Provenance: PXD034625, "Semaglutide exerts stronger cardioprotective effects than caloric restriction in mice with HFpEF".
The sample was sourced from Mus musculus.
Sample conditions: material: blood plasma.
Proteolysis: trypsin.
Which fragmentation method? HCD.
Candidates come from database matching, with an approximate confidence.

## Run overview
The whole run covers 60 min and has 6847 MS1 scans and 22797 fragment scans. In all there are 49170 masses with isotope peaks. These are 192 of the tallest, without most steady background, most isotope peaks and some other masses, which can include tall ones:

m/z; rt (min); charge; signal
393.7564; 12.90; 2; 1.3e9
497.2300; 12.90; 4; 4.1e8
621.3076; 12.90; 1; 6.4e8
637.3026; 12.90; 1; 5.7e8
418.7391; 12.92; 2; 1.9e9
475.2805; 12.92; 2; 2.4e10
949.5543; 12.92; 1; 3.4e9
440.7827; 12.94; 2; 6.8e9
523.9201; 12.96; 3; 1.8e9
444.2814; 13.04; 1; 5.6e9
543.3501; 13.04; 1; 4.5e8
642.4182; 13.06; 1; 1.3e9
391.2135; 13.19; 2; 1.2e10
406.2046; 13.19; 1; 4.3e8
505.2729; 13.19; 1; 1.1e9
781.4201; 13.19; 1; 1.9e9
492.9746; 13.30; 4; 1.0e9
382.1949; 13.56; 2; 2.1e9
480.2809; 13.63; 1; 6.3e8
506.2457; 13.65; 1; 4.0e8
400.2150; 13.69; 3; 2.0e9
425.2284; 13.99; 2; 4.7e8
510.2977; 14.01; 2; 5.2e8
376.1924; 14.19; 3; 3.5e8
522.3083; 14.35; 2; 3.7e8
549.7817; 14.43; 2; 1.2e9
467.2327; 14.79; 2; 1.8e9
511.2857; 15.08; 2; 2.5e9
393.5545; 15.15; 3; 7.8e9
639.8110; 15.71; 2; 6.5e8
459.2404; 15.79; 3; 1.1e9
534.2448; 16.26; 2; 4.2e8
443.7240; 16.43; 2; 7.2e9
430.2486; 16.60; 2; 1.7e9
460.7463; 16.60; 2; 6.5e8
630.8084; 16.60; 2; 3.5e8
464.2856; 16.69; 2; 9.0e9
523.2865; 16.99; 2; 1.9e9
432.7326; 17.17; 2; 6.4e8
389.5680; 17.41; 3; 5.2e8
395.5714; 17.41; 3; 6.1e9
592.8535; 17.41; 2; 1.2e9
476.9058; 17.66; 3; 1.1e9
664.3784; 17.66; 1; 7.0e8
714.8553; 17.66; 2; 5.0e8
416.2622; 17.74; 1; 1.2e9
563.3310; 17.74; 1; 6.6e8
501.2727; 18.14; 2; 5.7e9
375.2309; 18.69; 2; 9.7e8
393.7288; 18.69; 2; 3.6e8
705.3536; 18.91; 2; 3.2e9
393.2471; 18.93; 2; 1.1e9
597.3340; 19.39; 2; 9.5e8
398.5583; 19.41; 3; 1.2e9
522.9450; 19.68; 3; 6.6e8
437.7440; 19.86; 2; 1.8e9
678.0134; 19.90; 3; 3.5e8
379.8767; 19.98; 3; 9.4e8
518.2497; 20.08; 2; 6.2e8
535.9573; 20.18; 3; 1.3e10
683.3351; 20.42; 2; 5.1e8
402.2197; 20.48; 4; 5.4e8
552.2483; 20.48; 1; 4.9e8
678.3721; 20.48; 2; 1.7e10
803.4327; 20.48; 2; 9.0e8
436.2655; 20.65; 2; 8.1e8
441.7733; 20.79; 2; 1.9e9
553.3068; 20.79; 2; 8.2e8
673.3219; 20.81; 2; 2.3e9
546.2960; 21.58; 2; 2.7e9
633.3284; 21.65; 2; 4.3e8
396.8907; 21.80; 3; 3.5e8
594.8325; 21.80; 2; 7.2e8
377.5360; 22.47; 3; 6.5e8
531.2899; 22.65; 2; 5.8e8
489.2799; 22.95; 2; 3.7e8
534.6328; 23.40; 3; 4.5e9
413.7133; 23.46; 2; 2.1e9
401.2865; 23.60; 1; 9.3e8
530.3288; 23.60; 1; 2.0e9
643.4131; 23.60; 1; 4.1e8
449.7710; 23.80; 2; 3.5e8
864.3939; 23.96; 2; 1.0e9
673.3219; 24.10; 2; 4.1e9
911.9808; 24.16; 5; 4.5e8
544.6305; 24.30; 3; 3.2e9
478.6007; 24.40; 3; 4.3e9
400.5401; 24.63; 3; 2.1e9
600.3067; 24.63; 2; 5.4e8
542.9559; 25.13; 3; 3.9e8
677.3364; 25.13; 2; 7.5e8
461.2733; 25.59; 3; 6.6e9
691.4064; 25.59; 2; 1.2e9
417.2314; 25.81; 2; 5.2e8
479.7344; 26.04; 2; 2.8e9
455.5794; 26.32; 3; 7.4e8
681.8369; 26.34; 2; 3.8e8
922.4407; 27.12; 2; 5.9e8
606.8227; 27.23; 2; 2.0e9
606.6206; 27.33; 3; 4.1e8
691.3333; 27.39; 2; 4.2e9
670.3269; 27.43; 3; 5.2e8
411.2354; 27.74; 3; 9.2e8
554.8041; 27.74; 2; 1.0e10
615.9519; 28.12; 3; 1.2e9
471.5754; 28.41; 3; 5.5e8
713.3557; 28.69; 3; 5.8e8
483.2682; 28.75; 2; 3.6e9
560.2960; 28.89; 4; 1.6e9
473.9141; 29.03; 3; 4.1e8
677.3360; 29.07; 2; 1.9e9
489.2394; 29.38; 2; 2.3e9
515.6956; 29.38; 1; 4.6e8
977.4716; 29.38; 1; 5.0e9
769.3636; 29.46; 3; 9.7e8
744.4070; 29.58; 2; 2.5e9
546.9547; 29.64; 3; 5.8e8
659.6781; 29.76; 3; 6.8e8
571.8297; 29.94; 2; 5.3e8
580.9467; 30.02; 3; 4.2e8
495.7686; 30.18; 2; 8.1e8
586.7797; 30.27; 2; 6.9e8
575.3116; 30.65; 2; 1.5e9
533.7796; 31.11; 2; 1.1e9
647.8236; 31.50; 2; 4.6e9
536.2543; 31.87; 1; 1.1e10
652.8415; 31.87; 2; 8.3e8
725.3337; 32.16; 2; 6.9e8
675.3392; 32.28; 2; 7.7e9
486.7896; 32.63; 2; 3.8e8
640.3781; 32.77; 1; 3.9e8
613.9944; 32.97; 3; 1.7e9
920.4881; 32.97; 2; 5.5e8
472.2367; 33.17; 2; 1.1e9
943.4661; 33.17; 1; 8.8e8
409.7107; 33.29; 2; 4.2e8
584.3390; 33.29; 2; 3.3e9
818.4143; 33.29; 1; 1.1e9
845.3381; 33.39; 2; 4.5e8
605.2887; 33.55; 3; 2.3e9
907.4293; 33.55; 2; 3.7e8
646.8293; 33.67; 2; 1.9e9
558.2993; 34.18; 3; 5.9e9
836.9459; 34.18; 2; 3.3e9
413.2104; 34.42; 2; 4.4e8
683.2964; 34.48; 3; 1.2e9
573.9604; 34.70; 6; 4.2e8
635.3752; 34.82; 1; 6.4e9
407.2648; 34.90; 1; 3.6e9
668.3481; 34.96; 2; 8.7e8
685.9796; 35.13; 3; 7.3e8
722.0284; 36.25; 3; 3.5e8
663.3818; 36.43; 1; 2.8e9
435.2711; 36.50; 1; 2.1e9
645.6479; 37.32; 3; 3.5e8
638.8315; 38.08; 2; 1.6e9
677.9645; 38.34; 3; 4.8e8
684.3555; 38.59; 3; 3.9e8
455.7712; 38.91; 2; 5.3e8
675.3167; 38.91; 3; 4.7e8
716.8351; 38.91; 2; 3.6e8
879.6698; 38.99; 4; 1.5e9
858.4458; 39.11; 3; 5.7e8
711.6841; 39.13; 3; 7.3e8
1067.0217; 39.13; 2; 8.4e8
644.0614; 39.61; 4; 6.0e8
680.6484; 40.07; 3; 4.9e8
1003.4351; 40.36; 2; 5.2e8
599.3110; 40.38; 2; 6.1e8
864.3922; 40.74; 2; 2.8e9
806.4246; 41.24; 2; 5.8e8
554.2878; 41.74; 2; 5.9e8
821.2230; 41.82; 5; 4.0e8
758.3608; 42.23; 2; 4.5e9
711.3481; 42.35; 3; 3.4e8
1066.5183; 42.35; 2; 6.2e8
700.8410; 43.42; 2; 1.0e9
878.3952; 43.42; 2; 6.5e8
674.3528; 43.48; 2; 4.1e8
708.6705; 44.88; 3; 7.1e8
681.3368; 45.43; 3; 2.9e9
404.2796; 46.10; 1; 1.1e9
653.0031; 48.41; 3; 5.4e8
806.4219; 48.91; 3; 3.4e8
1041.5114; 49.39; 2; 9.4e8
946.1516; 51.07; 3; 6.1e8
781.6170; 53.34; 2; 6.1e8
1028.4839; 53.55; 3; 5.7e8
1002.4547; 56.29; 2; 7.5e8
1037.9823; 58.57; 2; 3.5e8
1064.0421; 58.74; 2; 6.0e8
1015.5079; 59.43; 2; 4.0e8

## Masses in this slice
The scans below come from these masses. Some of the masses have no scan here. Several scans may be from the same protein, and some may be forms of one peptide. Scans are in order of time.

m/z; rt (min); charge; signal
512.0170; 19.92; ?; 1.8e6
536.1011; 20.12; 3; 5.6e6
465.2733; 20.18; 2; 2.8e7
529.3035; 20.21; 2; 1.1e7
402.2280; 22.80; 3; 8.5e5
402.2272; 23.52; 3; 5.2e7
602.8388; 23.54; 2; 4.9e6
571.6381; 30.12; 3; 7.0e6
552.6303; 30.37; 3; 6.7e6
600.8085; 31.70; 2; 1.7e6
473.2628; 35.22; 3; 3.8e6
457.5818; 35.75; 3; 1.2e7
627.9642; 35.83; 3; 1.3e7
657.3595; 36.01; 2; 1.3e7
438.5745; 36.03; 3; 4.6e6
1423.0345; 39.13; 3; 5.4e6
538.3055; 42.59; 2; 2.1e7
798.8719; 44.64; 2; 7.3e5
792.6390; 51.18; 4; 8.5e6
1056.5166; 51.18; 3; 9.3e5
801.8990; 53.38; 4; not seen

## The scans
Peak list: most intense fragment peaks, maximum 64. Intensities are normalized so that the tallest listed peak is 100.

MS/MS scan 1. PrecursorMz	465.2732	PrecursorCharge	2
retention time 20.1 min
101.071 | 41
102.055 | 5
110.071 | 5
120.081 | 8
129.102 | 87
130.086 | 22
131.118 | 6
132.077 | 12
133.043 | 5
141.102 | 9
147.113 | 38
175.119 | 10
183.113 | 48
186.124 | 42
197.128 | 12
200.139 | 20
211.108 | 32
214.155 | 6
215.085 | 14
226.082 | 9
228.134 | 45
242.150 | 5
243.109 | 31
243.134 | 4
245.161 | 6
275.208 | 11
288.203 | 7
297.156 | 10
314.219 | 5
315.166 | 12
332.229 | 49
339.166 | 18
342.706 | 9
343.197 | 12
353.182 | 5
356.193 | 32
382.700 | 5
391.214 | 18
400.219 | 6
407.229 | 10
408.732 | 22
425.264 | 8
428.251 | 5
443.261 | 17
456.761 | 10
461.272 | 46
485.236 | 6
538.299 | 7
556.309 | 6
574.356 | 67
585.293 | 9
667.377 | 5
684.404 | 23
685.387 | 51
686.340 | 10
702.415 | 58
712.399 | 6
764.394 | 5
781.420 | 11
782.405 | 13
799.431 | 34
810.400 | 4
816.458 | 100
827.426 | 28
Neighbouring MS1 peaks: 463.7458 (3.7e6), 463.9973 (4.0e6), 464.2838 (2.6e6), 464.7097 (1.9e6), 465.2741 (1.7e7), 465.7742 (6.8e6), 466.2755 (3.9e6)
Fragment annotation:
147.113	y1
275.208	y2
332.229	y3
461.272	y4
574.356	y5
702.415	y6
816.458	y7
408.732	y7++
228.134	b2
356.193	b3
129.102	y1-H2O
130.086	y1-NH3
314.219	y3-H2O
443.261	y4-H2O
684.404	y6-H2O
685.387	y6-NH3
342.706	y6-H2O++
343.197	y6-NH3++
799.431	y7-NH3
400.219	y7-NH3++
211.108	b2-NH3
339.166	b3-NH3
200.139	a2
456.761	precursor-NH3++
186.124	int. GK
214.155	int. QL-CO
242.150	int. QL
243.109	int. NQ
243.134	int. LE
297.156	int. EGK-H2O
315.166	int. EGK
428.251	int. LEGK
485.236	int. NQLE
101.071	immonium Q
102.055	immonium E
Leading candidate: LNQLEGKK, 99%
From: Serotransferrin (Tf, Q921I1)

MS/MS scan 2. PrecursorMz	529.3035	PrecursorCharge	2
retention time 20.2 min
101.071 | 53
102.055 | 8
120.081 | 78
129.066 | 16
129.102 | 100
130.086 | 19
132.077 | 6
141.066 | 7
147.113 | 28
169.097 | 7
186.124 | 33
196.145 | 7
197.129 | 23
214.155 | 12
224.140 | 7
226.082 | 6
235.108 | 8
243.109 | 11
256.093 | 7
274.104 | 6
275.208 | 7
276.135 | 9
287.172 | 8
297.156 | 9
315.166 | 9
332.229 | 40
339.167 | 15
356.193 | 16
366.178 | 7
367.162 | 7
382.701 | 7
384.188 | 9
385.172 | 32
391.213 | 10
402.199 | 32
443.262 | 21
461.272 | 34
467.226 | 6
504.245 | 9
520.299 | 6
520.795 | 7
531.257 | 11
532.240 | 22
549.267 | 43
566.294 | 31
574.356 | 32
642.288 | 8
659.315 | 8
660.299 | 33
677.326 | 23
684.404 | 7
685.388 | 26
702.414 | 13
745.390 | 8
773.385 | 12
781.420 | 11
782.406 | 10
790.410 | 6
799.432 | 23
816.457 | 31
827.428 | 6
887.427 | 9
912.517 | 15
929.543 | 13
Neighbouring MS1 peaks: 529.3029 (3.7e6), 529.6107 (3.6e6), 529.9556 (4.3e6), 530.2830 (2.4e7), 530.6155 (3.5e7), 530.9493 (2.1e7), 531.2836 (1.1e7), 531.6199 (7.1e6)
Relative to scan 1, this peptide measures about 128.06 Da heavier. The two peak together, so the shorter may have broken off the longer in the ion source. Recurring here: scan 1's y1, y2, y3, y4, y5, y6 and y7. Moved by the same mass: scan 1's b2 to 356.193 (b3 here).
Fragment annotation:
147.113	y1
275.208	y2
332.229	y3
461.272	y4
574.356	y5
702.414	y6
816.457	y7
929.543	y8
356.193	b3
129.102	y1-H2O
130.086	y1-NH3
443.262	y4-H2O
684.404	y6-H2O
685.388	y6-NH3
799.432	y7-NH3
912.517	y8-NH3
224.140	b2-H2O
339.167	b3-NH3
467.226	b4-NH3
101.071	a1
214.155	a2
520.299	precursor-H2O++
520.795	precursor-NH3++
297.156	int. EGK-H2O
315.166	int. EGK
102.055	immonium E
Leading candidate: QLNQLEGKK, 99%
From: Serotransferrin (Tf, Q921I1)

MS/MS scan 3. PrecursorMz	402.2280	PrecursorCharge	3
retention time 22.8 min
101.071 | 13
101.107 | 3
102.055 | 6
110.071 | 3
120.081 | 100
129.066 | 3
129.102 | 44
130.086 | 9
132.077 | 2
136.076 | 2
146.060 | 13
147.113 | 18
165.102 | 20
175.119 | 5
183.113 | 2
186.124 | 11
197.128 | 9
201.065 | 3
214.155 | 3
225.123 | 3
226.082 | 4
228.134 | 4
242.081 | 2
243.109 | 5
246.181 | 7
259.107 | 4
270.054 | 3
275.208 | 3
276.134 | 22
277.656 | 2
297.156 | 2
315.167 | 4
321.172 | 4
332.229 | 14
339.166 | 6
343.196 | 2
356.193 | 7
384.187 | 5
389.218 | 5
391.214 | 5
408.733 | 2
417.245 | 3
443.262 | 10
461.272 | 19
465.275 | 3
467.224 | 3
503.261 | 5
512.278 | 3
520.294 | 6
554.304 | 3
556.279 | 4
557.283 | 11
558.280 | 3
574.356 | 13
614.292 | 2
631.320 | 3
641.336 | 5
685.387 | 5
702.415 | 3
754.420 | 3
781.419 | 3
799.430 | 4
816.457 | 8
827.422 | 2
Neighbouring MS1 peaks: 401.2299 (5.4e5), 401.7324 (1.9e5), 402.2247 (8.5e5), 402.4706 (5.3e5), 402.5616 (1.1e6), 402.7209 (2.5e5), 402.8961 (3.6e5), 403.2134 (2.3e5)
Against scan 2, this peptide measures about 147.07 Da heavier. The peaks in common include scan 2's y1, y2, y3, y4, y5, y6 and y7. Moved by the same mass: scan 2's b3 to 503.261 (b4 here).
Fragment annotation:
147.113	y1
275.208	y2
332.229	y3
461.272	y4
574.356	y5
702.415	y6
816.457	y7
408.733	y7++
465.275	y8++
276.134	b2
389.218	b3
503.261	b4
631.320	b5
129.102	y1-H2O
130.086	y1-NH3
443.262	y4-H2O
685.387	y6-NH3
343.196	y6-NH3++
799.430	y7-NH3
520.294	y9-H2O++
259.107	b2-NH3
614.292	b5-NH3
186.124	int. GK
228.134	int. LN
243.109	int. NQ
297.156	int. EGK-H2O
315.167	int. EGK
356.193	int. QLN
101.071	immonium Q
101.107	immonium K
102.055	immonium E
120.081	immonium F
Leading candidate: FQLNQLEGKK, 99%
From: Serotransferrin (Tf, Q921I1)

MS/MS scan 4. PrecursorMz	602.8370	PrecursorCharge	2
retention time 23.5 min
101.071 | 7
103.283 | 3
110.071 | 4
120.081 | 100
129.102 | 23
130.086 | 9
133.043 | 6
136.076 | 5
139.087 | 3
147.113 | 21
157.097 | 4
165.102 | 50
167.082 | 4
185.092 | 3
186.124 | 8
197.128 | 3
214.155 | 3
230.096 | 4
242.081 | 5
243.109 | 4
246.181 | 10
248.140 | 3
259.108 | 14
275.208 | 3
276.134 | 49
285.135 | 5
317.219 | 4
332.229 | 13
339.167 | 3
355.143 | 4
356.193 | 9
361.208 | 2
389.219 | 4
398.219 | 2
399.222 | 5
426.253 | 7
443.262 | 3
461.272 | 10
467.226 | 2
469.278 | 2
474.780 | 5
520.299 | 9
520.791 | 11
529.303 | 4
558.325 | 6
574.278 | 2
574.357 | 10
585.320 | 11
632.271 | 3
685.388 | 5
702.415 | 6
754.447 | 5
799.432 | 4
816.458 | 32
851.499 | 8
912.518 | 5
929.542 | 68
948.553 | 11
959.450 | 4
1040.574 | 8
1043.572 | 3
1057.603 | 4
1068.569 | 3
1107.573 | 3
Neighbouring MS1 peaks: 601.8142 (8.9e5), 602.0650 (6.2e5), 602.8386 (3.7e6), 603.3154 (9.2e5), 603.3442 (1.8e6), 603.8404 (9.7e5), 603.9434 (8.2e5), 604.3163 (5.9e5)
The same neutral mass as scan 3, at another charge. The peaks in common include that scan's b3, y1, y2, y3, y4, y5, y6 and y7.
Fragment annotation:
147.113	y1
275.208	y2
332.229	y3
461.272	y4
574.357	y5
702.415	y6
816.458	y7
929.542	y8
1057.603	y9
529.303	y9++
276.134	b2
389.219	b3
129.102	y1-H2O
130.086	y1-NH3
443.262	y4-H2O
685.388	y6-NH3
799.432	y7-NH3
912.518	y8-NH3
1040.574	y9-NH3
520.299	y9-H2O++
520.791	y9-NH3++
259.108	b2-NH3
248.140	a2
186.124	int. GK
243.109	int. NQ
356.193	int. QLN
469.278	int. LNQL
101.071	immonium Q
120.081	immonium F
Leading candidate: FQLNQLEGKK, 99%
From: Serotransferrin (Tf, Q921I1)

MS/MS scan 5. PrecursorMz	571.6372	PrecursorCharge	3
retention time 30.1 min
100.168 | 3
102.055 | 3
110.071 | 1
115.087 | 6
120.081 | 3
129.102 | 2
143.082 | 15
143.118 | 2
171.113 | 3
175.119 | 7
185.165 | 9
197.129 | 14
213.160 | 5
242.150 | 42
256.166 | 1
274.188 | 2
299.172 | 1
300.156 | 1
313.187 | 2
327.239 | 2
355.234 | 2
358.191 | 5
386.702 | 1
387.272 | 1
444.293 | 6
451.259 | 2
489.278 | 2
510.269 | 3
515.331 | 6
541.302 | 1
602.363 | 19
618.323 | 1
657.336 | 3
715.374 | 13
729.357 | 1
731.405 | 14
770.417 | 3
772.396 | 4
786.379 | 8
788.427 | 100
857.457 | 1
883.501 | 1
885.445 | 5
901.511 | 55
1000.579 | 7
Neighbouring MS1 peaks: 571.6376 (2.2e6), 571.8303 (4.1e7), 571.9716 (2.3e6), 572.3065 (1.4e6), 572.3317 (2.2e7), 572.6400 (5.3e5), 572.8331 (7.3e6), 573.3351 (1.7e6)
Fragment annotation: no assignments
Leading candidate: unassigned

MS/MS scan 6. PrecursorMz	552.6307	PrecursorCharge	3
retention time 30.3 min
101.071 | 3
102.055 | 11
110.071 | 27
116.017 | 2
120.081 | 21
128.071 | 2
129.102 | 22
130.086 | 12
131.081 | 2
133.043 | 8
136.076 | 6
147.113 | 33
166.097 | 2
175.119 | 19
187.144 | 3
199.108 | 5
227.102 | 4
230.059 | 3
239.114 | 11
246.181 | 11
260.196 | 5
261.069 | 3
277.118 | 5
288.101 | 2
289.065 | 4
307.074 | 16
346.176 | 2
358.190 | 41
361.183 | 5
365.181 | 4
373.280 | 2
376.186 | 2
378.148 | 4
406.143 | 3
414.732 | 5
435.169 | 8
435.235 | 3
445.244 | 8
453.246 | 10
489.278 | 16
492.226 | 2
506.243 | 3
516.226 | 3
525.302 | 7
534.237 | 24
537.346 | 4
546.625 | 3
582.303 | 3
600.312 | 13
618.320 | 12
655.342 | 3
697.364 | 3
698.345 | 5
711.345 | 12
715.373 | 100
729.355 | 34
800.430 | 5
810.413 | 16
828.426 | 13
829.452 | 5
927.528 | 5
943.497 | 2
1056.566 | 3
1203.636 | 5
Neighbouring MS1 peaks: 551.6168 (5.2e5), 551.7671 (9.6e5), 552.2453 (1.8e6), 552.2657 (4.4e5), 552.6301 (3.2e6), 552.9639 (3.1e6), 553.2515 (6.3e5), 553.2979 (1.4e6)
Fragment annotation:
175.119	y1
361.183	y3
489.278	y4
618.320	y5
715.373	y6
358.190	y6++
414.732	y7++
927.528	y8
1056.566	y9
1203.636	y10
239.114	b2
453.246	b4
600.312	b5
729.355	b6
365.181	b6++
828.426	b7
697.364	y6-H2O
698.345	y6-NH3
435.235	b4-H2O
582.303	b5-H2O
711.345	b6-H2O
810.413	b7-H2O
800.430	a7
546.625	precursor-H2O+++
199.108	int. PE-CO
227.102	int. PE
277.118	int. FE
376.186	int. FEV
102.055	immonium E
110.071	immonium H
120.081	immonium F
Leading candidate: HTTIFEVLPEKADR, 99%
From: Serotransferrin (Tf, Q921I1)

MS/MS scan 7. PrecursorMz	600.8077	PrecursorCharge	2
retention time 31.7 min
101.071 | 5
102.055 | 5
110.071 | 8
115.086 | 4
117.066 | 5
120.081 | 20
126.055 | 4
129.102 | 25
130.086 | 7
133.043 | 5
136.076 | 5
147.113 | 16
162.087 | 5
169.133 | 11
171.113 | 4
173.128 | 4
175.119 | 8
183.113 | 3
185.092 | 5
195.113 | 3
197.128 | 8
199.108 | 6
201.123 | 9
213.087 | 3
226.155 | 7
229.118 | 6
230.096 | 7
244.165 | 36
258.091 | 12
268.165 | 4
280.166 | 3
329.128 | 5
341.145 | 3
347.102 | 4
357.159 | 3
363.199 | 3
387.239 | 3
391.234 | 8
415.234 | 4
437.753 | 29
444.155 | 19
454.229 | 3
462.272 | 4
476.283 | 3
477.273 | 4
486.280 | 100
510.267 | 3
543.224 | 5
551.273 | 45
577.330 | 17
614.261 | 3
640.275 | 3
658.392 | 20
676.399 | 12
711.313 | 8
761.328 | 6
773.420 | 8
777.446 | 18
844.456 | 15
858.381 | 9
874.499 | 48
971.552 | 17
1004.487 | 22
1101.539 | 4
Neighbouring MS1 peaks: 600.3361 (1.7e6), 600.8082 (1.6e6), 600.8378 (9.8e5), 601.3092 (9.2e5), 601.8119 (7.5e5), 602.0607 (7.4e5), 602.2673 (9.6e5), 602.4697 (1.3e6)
Fragment annotation:
147.113	y1
244.165	y2
391.234	y3
462.272	y4
658.392	y6
773.420	y7
844.456	y8
1004.487	y9
1101.539	y10
551.273	y10++
197.128	b2
357.159	b3
543.224	b5
640.275	b6
129.102	y1-H2O
130.086	y1-NH3
226.155	y2-H2O
169.133	a2
268.165	int. PVA
329.128	int. PC(cam)A
347.102	int. C(cam)AD
415.234	int. PVAF
444.155	int. PC(cam)AD
120.081	immonium F
133.043	immonium C(cam)
Leading candidate: VPC(cam)ADPVAFPK, 99%
From: Serotransferrin (Tf, Q921I1)

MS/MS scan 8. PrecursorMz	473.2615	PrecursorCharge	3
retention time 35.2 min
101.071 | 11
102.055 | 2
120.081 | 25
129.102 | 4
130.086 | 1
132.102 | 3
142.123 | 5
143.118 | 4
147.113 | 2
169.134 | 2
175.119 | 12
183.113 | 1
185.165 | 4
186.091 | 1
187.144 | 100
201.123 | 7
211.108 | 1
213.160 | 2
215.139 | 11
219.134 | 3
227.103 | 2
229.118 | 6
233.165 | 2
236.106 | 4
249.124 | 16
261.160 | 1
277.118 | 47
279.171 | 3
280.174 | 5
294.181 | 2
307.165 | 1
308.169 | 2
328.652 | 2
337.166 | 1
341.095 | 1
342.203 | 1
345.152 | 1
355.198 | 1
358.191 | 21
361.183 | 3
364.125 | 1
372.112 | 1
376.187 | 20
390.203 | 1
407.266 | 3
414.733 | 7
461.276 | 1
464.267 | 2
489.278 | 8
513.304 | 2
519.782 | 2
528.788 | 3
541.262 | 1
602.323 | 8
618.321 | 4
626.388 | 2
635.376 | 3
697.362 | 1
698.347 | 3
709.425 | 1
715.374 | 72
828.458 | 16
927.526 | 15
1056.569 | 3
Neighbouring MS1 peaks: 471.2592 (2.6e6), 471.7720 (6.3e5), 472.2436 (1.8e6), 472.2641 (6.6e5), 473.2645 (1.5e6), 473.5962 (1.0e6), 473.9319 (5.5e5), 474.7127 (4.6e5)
Against scan 6, the neutral mass is about 238.11 Da lighter. The peaks in common include scan 6's y3, y4, y5, y6, y6++, y7++, y8 and y9. Moved by the same mass: scan 6's b4 to 215.139 (b2 here).
Fragment annotation:
175.119	y1
361.183	y3
489.278	y4
618.321	y5
715.374	y6
358.191	y6++
828.458	y7
414.733	y7++
927.526	y8
464.267	y8++
1056.569	y9
528.788	y9++
602.323	y10++
215.139	b2
697.362	y6-H2O
698.347	y6-NH3
519.782	y9-H2O++
187.144	a2
185.165	int. VL-CO
201.123	int. EV-CO
211.108	int. EV-H2O
213.160	int. VL
227.103	int. PE
229.118	int. EV
233.165	int. IF-CO
249.124	int. FE-CO
261.160	int. IF
277.118	int. FE
342.203	int. EVL
355.198	int. PEK
376.187	int. FEV
390.203	int. IFE
541.262	int. PEKAD
102.055	immonium E
120.081	immonium F
Leading candidate: TIFEVLPEKADR, 99%
From: Serotransferrin (Tf, Q921I1)

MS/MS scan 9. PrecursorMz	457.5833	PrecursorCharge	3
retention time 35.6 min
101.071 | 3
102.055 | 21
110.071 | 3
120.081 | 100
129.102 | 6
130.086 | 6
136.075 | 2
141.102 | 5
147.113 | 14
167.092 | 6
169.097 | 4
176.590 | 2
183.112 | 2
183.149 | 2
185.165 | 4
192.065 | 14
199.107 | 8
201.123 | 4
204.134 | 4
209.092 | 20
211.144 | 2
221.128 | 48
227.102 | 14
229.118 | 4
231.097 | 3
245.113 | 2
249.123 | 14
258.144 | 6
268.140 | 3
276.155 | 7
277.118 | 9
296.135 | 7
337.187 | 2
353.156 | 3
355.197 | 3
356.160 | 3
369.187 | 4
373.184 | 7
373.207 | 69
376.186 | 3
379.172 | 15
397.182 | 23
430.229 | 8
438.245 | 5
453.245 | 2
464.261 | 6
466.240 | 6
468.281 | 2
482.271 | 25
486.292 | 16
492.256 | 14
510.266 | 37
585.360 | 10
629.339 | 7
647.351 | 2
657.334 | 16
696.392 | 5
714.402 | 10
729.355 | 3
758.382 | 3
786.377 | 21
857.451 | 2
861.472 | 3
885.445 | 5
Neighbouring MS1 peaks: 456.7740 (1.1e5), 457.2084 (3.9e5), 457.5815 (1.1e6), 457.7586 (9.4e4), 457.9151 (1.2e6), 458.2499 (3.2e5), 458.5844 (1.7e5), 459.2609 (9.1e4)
Fragment annotation:
147.113	y1
276.155	y2
373.207	y3
486.292	y4
585.360	y5
714.402	y6
861.472	y7
296.135	b2
397.182	b3
510.266	b4
657.334	b5
786.377	b6
885.445	b7
129.102	y1-H2O
130.086	y1-NH3
258.144	y2-H2O
355.197	y3-H2O
468.281	y4-H2O
696.392	y6-H2O
379.172	b3-H2O
492.256	b4-H2O
167.092	a1
268.140	a2
369.187	a3
482.271	a4
629.339	a5
758.382	a6
857.451	a7
183.149	int. LP-CO
199.107	int. PE-CO
201.123	int. EV-CO
209.092	int. PE-H2O
211.144	int. LP
227.102	int. PE
229.118	int. EV
249.123	int. FE-CO
277.118	int. FE
376.186	int. FEV
102.055	immonium E
110.071	immonium H
120.081	immonium F
Leading candidate: (cam)-HTTIFEVLPEK, 60%; else H(cam)TTIFEVLPEK, 15%
From: Serotransferrin (Tf, Q921I1), if the peptide is right

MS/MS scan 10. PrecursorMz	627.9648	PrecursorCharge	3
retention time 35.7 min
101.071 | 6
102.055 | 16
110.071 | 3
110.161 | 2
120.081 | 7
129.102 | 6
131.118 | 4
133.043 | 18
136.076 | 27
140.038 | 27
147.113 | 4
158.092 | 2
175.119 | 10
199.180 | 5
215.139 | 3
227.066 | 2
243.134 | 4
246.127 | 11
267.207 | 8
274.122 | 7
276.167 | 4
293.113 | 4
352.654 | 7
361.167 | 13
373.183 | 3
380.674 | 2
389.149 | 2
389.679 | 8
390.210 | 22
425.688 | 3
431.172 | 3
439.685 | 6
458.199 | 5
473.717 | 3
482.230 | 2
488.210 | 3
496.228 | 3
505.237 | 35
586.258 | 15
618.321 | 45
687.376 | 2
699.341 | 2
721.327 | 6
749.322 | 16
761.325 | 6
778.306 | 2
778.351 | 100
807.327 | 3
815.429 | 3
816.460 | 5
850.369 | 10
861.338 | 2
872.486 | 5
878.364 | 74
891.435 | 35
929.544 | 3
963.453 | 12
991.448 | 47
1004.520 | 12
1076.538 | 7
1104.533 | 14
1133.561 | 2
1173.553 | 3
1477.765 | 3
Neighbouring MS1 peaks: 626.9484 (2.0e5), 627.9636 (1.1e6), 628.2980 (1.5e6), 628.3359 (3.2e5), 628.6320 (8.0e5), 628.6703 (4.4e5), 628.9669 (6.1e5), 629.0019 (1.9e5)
Fragment annotation:
175.119	y1
276.167	y2
390.210	y3
505.237	y4
618.321	y5
778.351	y6
389.679	y6++
891.435	y7
1004.520	y8
1133.561	y9
458.199	b4
586.258	b5
749.322	b6
878.364	b7
439.685	b7++
991.448	b8
496.228	b8++
1104.533	b9
158.092	y1-NH3
373.183	y3-NH3
488.210	y4-NH3
761.325	y6-NH3
380.674	y6-H2O++
861.338	b7-NH3
431.172	b7-NH3++
721.327	a6
850.369	a7
963.453	a8
1076.538	a9
215.139	int. EL-CO
243.134	int. EL
246.127	int. LC(cam)-CO
274.122	int. LC(cam)
293.113	int. YE
389.149	int. C(cam)LD
101.071	immonium Q
102.055	immonium E
133.043	immonium C(cam)
136.076	immonium Y
Leading candidate: ADRDQYELLC(cam)LDNTR, 99%
From: Serotransferrin (Tf, Q921I1)

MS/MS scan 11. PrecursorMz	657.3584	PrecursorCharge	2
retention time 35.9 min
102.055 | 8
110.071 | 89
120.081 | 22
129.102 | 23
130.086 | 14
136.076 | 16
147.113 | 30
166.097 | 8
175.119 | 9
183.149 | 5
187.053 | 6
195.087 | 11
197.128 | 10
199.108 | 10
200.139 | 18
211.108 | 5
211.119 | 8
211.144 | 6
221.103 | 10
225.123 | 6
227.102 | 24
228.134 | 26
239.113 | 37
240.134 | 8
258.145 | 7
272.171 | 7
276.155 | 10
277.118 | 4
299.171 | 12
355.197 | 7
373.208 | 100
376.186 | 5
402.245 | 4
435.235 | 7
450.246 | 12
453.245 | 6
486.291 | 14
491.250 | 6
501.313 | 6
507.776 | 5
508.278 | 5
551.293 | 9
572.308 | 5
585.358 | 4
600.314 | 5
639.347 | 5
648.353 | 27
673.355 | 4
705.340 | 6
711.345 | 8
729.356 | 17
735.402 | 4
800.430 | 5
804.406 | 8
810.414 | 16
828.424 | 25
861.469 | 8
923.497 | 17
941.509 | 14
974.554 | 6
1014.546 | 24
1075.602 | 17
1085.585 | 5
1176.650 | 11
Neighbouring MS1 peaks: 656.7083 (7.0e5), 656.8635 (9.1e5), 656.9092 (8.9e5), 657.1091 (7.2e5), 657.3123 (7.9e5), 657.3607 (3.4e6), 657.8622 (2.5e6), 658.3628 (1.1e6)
Relative to scan 6, this peptide measures about 342.17 Da lighter. Shared peaks include that scan's b2, b4, b5, b6 and b7. Moved by the same mass: scan 6's y4 to 147.113 (y1 here), y5 to 276.155 (y2 here), y6 to 373.208 (y3 here), y8 to 585.358 (y5 here), y10 to 861.469 (y7 here).
Fragment annotation:
147.113	y1
276.155	y2
373.208	y3
486.291	y4
585.358	y5
861.469	y7
974.554	y8
1075.602	y9
1176.650	y10
239.113	b2
453.245	b4
600.314	b5
729.356	b6
828.424	b7
941.509	b8
129.102	y1-H2O
130.086	y1-NH3
258.145	y2-H2O
355.197	y3-H2O
221.103	b2-H2O
435.235	b4-H2O
711.345	b6-H2O
810.414	b7-H2O
923.497	b8-H2O
211.119	a2
800.430	a7
648.353	precursor-H2O++
183.149	int. LP-CO
199.108	int. PE-CO
211.144	int. LP
227.102	int. PE
277.118	int. FE
376.186	int. FEV
491.250	int. TIFE
102.055	immonium E
110.071	immonium H
120.081	immonium F
Leading candidate: HTTIFEVLPEK, 99%
From: Serotransferrin (Tf, Q921I1)
Probably mixed in: NLAPLVEDVQSK, charge 2, m/z 656.86; its peaks: b2 228.134, b3 299.171, y6 705.340, y7 804.406, y9 1014.546, y10 1085.585

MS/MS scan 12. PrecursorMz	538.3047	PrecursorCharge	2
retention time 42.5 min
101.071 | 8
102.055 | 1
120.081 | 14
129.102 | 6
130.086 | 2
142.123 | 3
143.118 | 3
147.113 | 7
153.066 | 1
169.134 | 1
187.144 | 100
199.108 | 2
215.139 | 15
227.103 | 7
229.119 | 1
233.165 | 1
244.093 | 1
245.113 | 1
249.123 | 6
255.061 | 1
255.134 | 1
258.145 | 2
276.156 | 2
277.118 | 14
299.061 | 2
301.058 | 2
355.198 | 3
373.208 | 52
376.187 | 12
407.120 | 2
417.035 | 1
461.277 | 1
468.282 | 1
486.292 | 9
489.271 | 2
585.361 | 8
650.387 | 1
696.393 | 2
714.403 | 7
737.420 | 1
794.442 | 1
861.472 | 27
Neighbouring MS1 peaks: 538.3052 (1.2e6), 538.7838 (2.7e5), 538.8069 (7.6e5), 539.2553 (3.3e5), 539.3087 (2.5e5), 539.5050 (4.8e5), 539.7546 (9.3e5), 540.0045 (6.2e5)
Compared with scan 11, the neutral mass is about 238.11 Da lighter. Recurring here: that scan's y1, y2, y3, y4, y5 and y7. Shifted by that mass: scan 11's b4 to 215.139 (b2 here).
Fragment annotation:
147.113	y1
276.156	y2
373.208	y3
486.292	y4
585.361	y5
714.403	y6
861.472	y7
215.139	b2
129.102	y1-H2O
130.086	y1-NH3
258.145	y2-H2O
355.198	y3-H2O
468.282	y4-H2O
696.393	y6-H2O
187.144	a2
199.108	int. PE-CO
227.103	int. PE
229.119	int. EV
249.123	int. FE-CO
277.118	int. FE
376.187	int. FEV
489.271	int. IFEV
102.055	immonium E
120.081	immonium F
Leading candidate: TIFEVLPEK, 99%
From: Serotransferrin (Tf, Q921I1)

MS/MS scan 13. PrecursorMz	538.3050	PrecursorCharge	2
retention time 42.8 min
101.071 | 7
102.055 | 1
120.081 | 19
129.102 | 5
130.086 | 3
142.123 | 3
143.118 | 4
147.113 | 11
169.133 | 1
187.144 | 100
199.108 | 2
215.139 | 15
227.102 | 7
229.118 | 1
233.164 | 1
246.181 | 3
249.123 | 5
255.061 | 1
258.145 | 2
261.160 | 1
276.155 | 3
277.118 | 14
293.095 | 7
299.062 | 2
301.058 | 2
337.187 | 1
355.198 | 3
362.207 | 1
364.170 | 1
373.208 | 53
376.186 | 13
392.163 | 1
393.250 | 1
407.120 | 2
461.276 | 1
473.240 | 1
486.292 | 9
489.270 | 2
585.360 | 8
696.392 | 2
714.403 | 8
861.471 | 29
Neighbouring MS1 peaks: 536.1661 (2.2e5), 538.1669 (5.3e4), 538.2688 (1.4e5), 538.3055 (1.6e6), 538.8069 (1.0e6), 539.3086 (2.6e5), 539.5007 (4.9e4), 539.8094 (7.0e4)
The same precursor as scan 12 and at about the same time. Shared peaks include scan 12's b2, y1, y2, y3, y4, y5, y6 and y7.
Fragment annotation:
147.113	y1
276.155	y2
373.208	y3
486.292	y4
585.360	y5
714.403	y6
861.471	y7
215.139	b2
362.207	b3
129.102	y1-H2O
130.086	y1-NH3
258.145	y2-H2O
355.198	y3-H2O
696.392	y6-H2O
473.240	b4-H2O
187.144	a2
199.108	int. PE-CO
227.102	int. PE
229.118	int. EV
233.164	int. IF-CO
249.123	int. FE-CO
261.160	int. IF
277.118	int. FE
376.186	int. FEV
489.270	int. IFEV
102.055	immonium E
120.081	immonium F
Leading candidate: TIFEVLPEK, 99%
From: Serotransferrin (Tf, Q921I1)

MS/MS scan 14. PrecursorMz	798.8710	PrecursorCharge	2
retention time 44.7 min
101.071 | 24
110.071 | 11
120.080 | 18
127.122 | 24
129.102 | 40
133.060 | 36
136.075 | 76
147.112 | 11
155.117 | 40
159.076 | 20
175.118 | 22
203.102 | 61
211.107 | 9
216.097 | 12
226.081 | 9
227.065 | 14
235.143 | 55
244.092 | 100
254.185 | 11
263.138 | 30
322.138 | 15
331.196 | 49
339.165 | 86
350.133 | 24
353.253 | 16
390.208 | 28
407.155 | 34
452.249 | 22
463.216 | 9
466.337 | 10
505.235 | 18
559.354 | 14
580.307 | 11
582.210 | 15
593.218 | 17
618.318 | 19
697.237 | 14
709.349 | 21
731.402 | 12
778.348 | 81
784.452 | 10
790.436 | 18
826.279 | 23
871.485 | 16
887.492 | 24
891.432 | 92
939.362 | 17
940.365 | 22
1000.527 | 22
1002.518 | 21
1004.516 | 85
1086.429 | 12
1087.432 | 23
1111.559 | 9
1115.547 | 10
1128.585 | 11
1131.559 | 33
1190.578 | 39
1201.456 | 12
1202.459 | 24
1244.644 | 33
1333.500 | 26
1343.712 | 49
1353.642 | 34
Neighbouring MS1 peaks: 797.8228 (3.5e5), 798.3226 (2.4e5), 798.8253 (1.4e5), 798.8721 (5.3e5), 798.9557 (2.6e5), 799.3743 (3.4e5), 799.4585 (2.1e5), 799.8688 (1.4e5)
Relative to scan 10, this peptide measures about 285.15 Da lighter. Shared peaks include scan 10's y1, y3, y4, y5, y6, y7 and y8. Moved by the same mass: that scan's b7 to 593.218 (b4 here).
Fragment annotation:
175.118	y1
390.208	y3
505.235	y4
618.318	y5
778.348	y6
891.432	y7
1004.516	y8
1190.578	y9
1353.642	y10
244.092	b2
407.155	b3
593.218	b4
226.081	b2-H2O
227.065	b2-NH3
216.097	a2
463.216	int. YE(cam)L
101.071	immonium Q
136.075	immonium Y
Leading candidate: DQYE(cam)LLC(cam)LDNTR, 90%
From: Serotransferrin (Tf, Q921I1)

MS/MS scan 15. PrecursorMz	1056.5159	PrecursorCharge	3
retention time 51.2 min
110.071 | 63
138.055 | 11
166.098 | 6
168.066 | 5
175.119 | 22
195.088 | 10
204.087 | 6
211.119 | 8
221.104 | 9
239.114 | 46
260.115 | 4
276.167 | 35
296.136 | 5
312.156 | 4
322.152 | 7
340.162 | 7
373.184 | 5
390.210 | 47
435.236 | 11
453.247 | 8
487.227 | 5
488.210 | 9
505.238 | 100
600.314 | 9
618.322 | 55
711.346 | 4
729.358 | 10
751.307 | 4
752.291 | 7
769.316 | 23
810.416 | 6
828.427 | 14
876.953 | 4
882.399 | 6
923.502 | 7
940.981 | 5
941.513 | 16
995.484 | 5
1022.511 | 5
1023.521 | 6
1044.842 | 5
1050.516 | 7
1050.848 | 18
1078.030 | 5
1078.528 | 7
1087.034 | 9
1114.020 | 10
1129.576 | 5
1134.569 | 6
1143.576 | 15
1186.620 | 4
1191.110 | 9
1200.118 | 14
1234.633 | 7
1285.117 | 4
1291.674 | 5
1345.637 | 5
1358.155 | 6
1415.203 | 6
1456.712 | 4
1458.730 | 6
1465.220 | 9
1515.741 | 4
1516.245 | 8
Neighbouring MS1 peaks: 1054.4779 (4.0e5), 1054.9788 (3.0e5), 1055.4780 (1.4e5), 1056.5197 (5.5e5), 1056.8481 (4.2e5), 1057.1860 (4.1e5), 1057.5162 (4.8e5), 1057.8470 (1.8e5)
Compared with scan 10, the neutral mass is about 1285.65 Da heavier. Recurring here: scan 10's y1, y2, y3, y4 and y5.
Fragment annotation:
175.119	y1
276.167	y2
390.210	y3
505.238	y4
618.322	y5
769.316	y6
882.399	y7
995.484	y8
1114.020	y18++
1358.155	y22++
1465.220	y24++
1515.741	y25++
239.114	b2
340.162	b3
453.247	b4
600.314	b5
729.358	b6
828.427	b7
941.513	b8
876.953	b15++
940.981	b16++
1022.511	b17++
1087.034	b18++
1143.576	b19++
1200.118	b20++
373.184	y3-NH3
487.227	y4-H2O
488.210	y4-NH3
751.307	y6-H2O
752.291	y6-NH3
1456.712	y24-NH3++
221.104	b2-H2O
322.152	b3-H2O
435.236	b4-H2O
711.346	b6-H2O
810.416	b7-H2O
923.502	b8-H2O
1078.030	b18-H2O++
1078.528	b18-NH3++
1134.569	b19-H2O++
1191.110	b20-H2O++
211.119	a2
1050.516	precursor-H2O+++
1050.848	precursor-NH3+++
110.071	immonium H
1516.245	y25++ isotope
Leading candidate: HTTIFEVLPEKADRDQYELLC(triox)LDNTR, 90%
From: Serotransferrin (Tf, Q921I1)

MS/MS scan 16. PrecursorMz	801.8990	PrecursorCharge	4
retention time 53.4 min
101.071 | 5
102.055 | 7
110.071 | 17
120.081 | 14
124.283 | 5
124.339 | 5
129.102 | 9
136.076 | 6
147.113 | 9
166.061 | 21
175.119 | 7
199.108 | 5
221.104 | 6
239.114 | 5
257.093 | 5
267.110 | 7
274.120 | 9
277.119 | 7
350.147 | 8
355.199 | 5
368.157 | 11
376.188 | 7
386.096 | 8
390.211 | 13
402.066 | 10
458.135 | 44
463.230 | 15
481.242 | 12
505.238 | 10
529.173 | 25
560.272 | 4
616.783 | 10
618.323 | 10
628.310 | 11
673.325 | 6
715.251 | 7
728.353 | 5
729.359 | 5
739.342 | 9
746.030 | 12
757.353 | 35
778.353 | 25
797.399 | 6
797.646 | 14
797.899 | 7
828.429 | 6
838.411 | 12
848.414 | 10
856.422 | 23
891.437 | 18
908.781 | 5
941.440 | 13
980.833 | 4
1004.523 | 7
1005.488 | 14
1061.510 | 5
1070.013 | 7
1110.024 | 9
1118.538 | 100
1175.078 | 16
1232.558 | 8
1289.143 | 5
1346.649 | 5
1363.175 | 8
Relative to scan 15, the neutral mass is about 37.04 Da heavier. The peaks in common include that scan's y1, y3, y4 and y5.
Fragment annotation:
175.119	y1
390.211	y3
505.238	y4
618.323	y5
778.353	y6
891.437	y7
1004.523	y8
848.414	y13++
941.440	y15++
1005.488	y16++
1070.013	y17++
1118.538	y18++
746.030	y18+++
1175.078	y19++
1289.143	y21++
908.781	y22+++
166.061	b1
267.110	b2
368.157	b3
481.242	b4
628.310	b5
757.353	b6
856.422	b7
1110.024	y18-NH3++
350.147	b3-H2O
463.230	b4-H2O
739.342	b6-H2O
838.411	b7-H2O
239.114	a2
729.359	a6
828.429	a7
797.399	precursor-H2O++++
797.646	precursor-NH3++++
274.120	int. LC(cam)
277.119	int. FE
355.199	int. PEK
376.188	int. FEV
101.071	immonium Q
102.055	immonium E
110.071	immonium H
120.081	immonium F
136.076	immonium Y
797.899	precursor-NH3++++ isotope
Leading candidate: (fo)-HTTIFEVLPEKADRDQYELLC(cam)LDNTR, 85%
From: Serotransferrin (Tf, Q921I1)

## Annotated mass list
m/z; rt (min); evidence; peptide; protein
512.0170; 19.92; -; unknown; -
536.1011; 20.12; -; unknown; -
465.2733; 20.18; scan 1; LNQLEGKK; Tf
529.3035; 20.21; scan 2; QLNQLEGKK; Tf
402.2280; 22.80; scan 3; FQLNQLEGKK; Tf
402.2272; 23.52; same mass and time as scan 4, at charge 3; FQLNQLEGKK; Tf
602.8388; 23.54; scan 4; FQLNQLEGKK; Tf
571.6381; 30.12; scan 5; unknown; -
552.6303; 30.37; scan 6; HTTIFEVLPEKADR; Tf
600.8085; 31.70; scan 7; VPC(cam)ADPVAFPK; Tf
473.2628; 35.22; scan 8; TIFEVLPEKADR; Tf
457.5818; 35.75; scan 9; (cam)-HTTIFEVLPEK (uncertain); Tf, if the peptide is right
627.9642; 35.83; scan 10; ADRDQYELLC(cam)LDNTR; Tf
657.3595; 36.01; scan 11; HTTIFEVLPEK; Tf
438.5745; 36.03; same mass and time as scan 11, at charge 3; HTTIFEVLPEK; Tf
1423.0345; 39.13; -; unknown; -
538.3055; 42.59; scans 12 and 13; TIFEVLPEK; Tf
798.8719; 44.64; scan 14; DQYE(cam)LLC(cam)LDNTR; Tf
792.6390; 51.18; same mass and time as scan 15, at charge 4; HTTIFEVLPEKADRDQYELLC(triox)LDNTR; Tf
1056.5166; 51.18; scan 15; HTTIFEVLPEKADRDQYELLC(triox)LDNTR; Tf
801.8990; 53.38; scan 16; (fo)-HTTIFEVLPEKADRDQYELLC(cam)LDNTR; Tf

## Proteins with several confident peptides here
- Scans 1, 2, 3, 4, 6, 7, 8, 10, 11, 12, 13, 14, 15 and 16: 11 peptides of Serotransferrin (Tf, Q921I1). These scans cover residues 126-135, 178-188 and 226-251 of its 697 residues. Scan 9 may belong here too.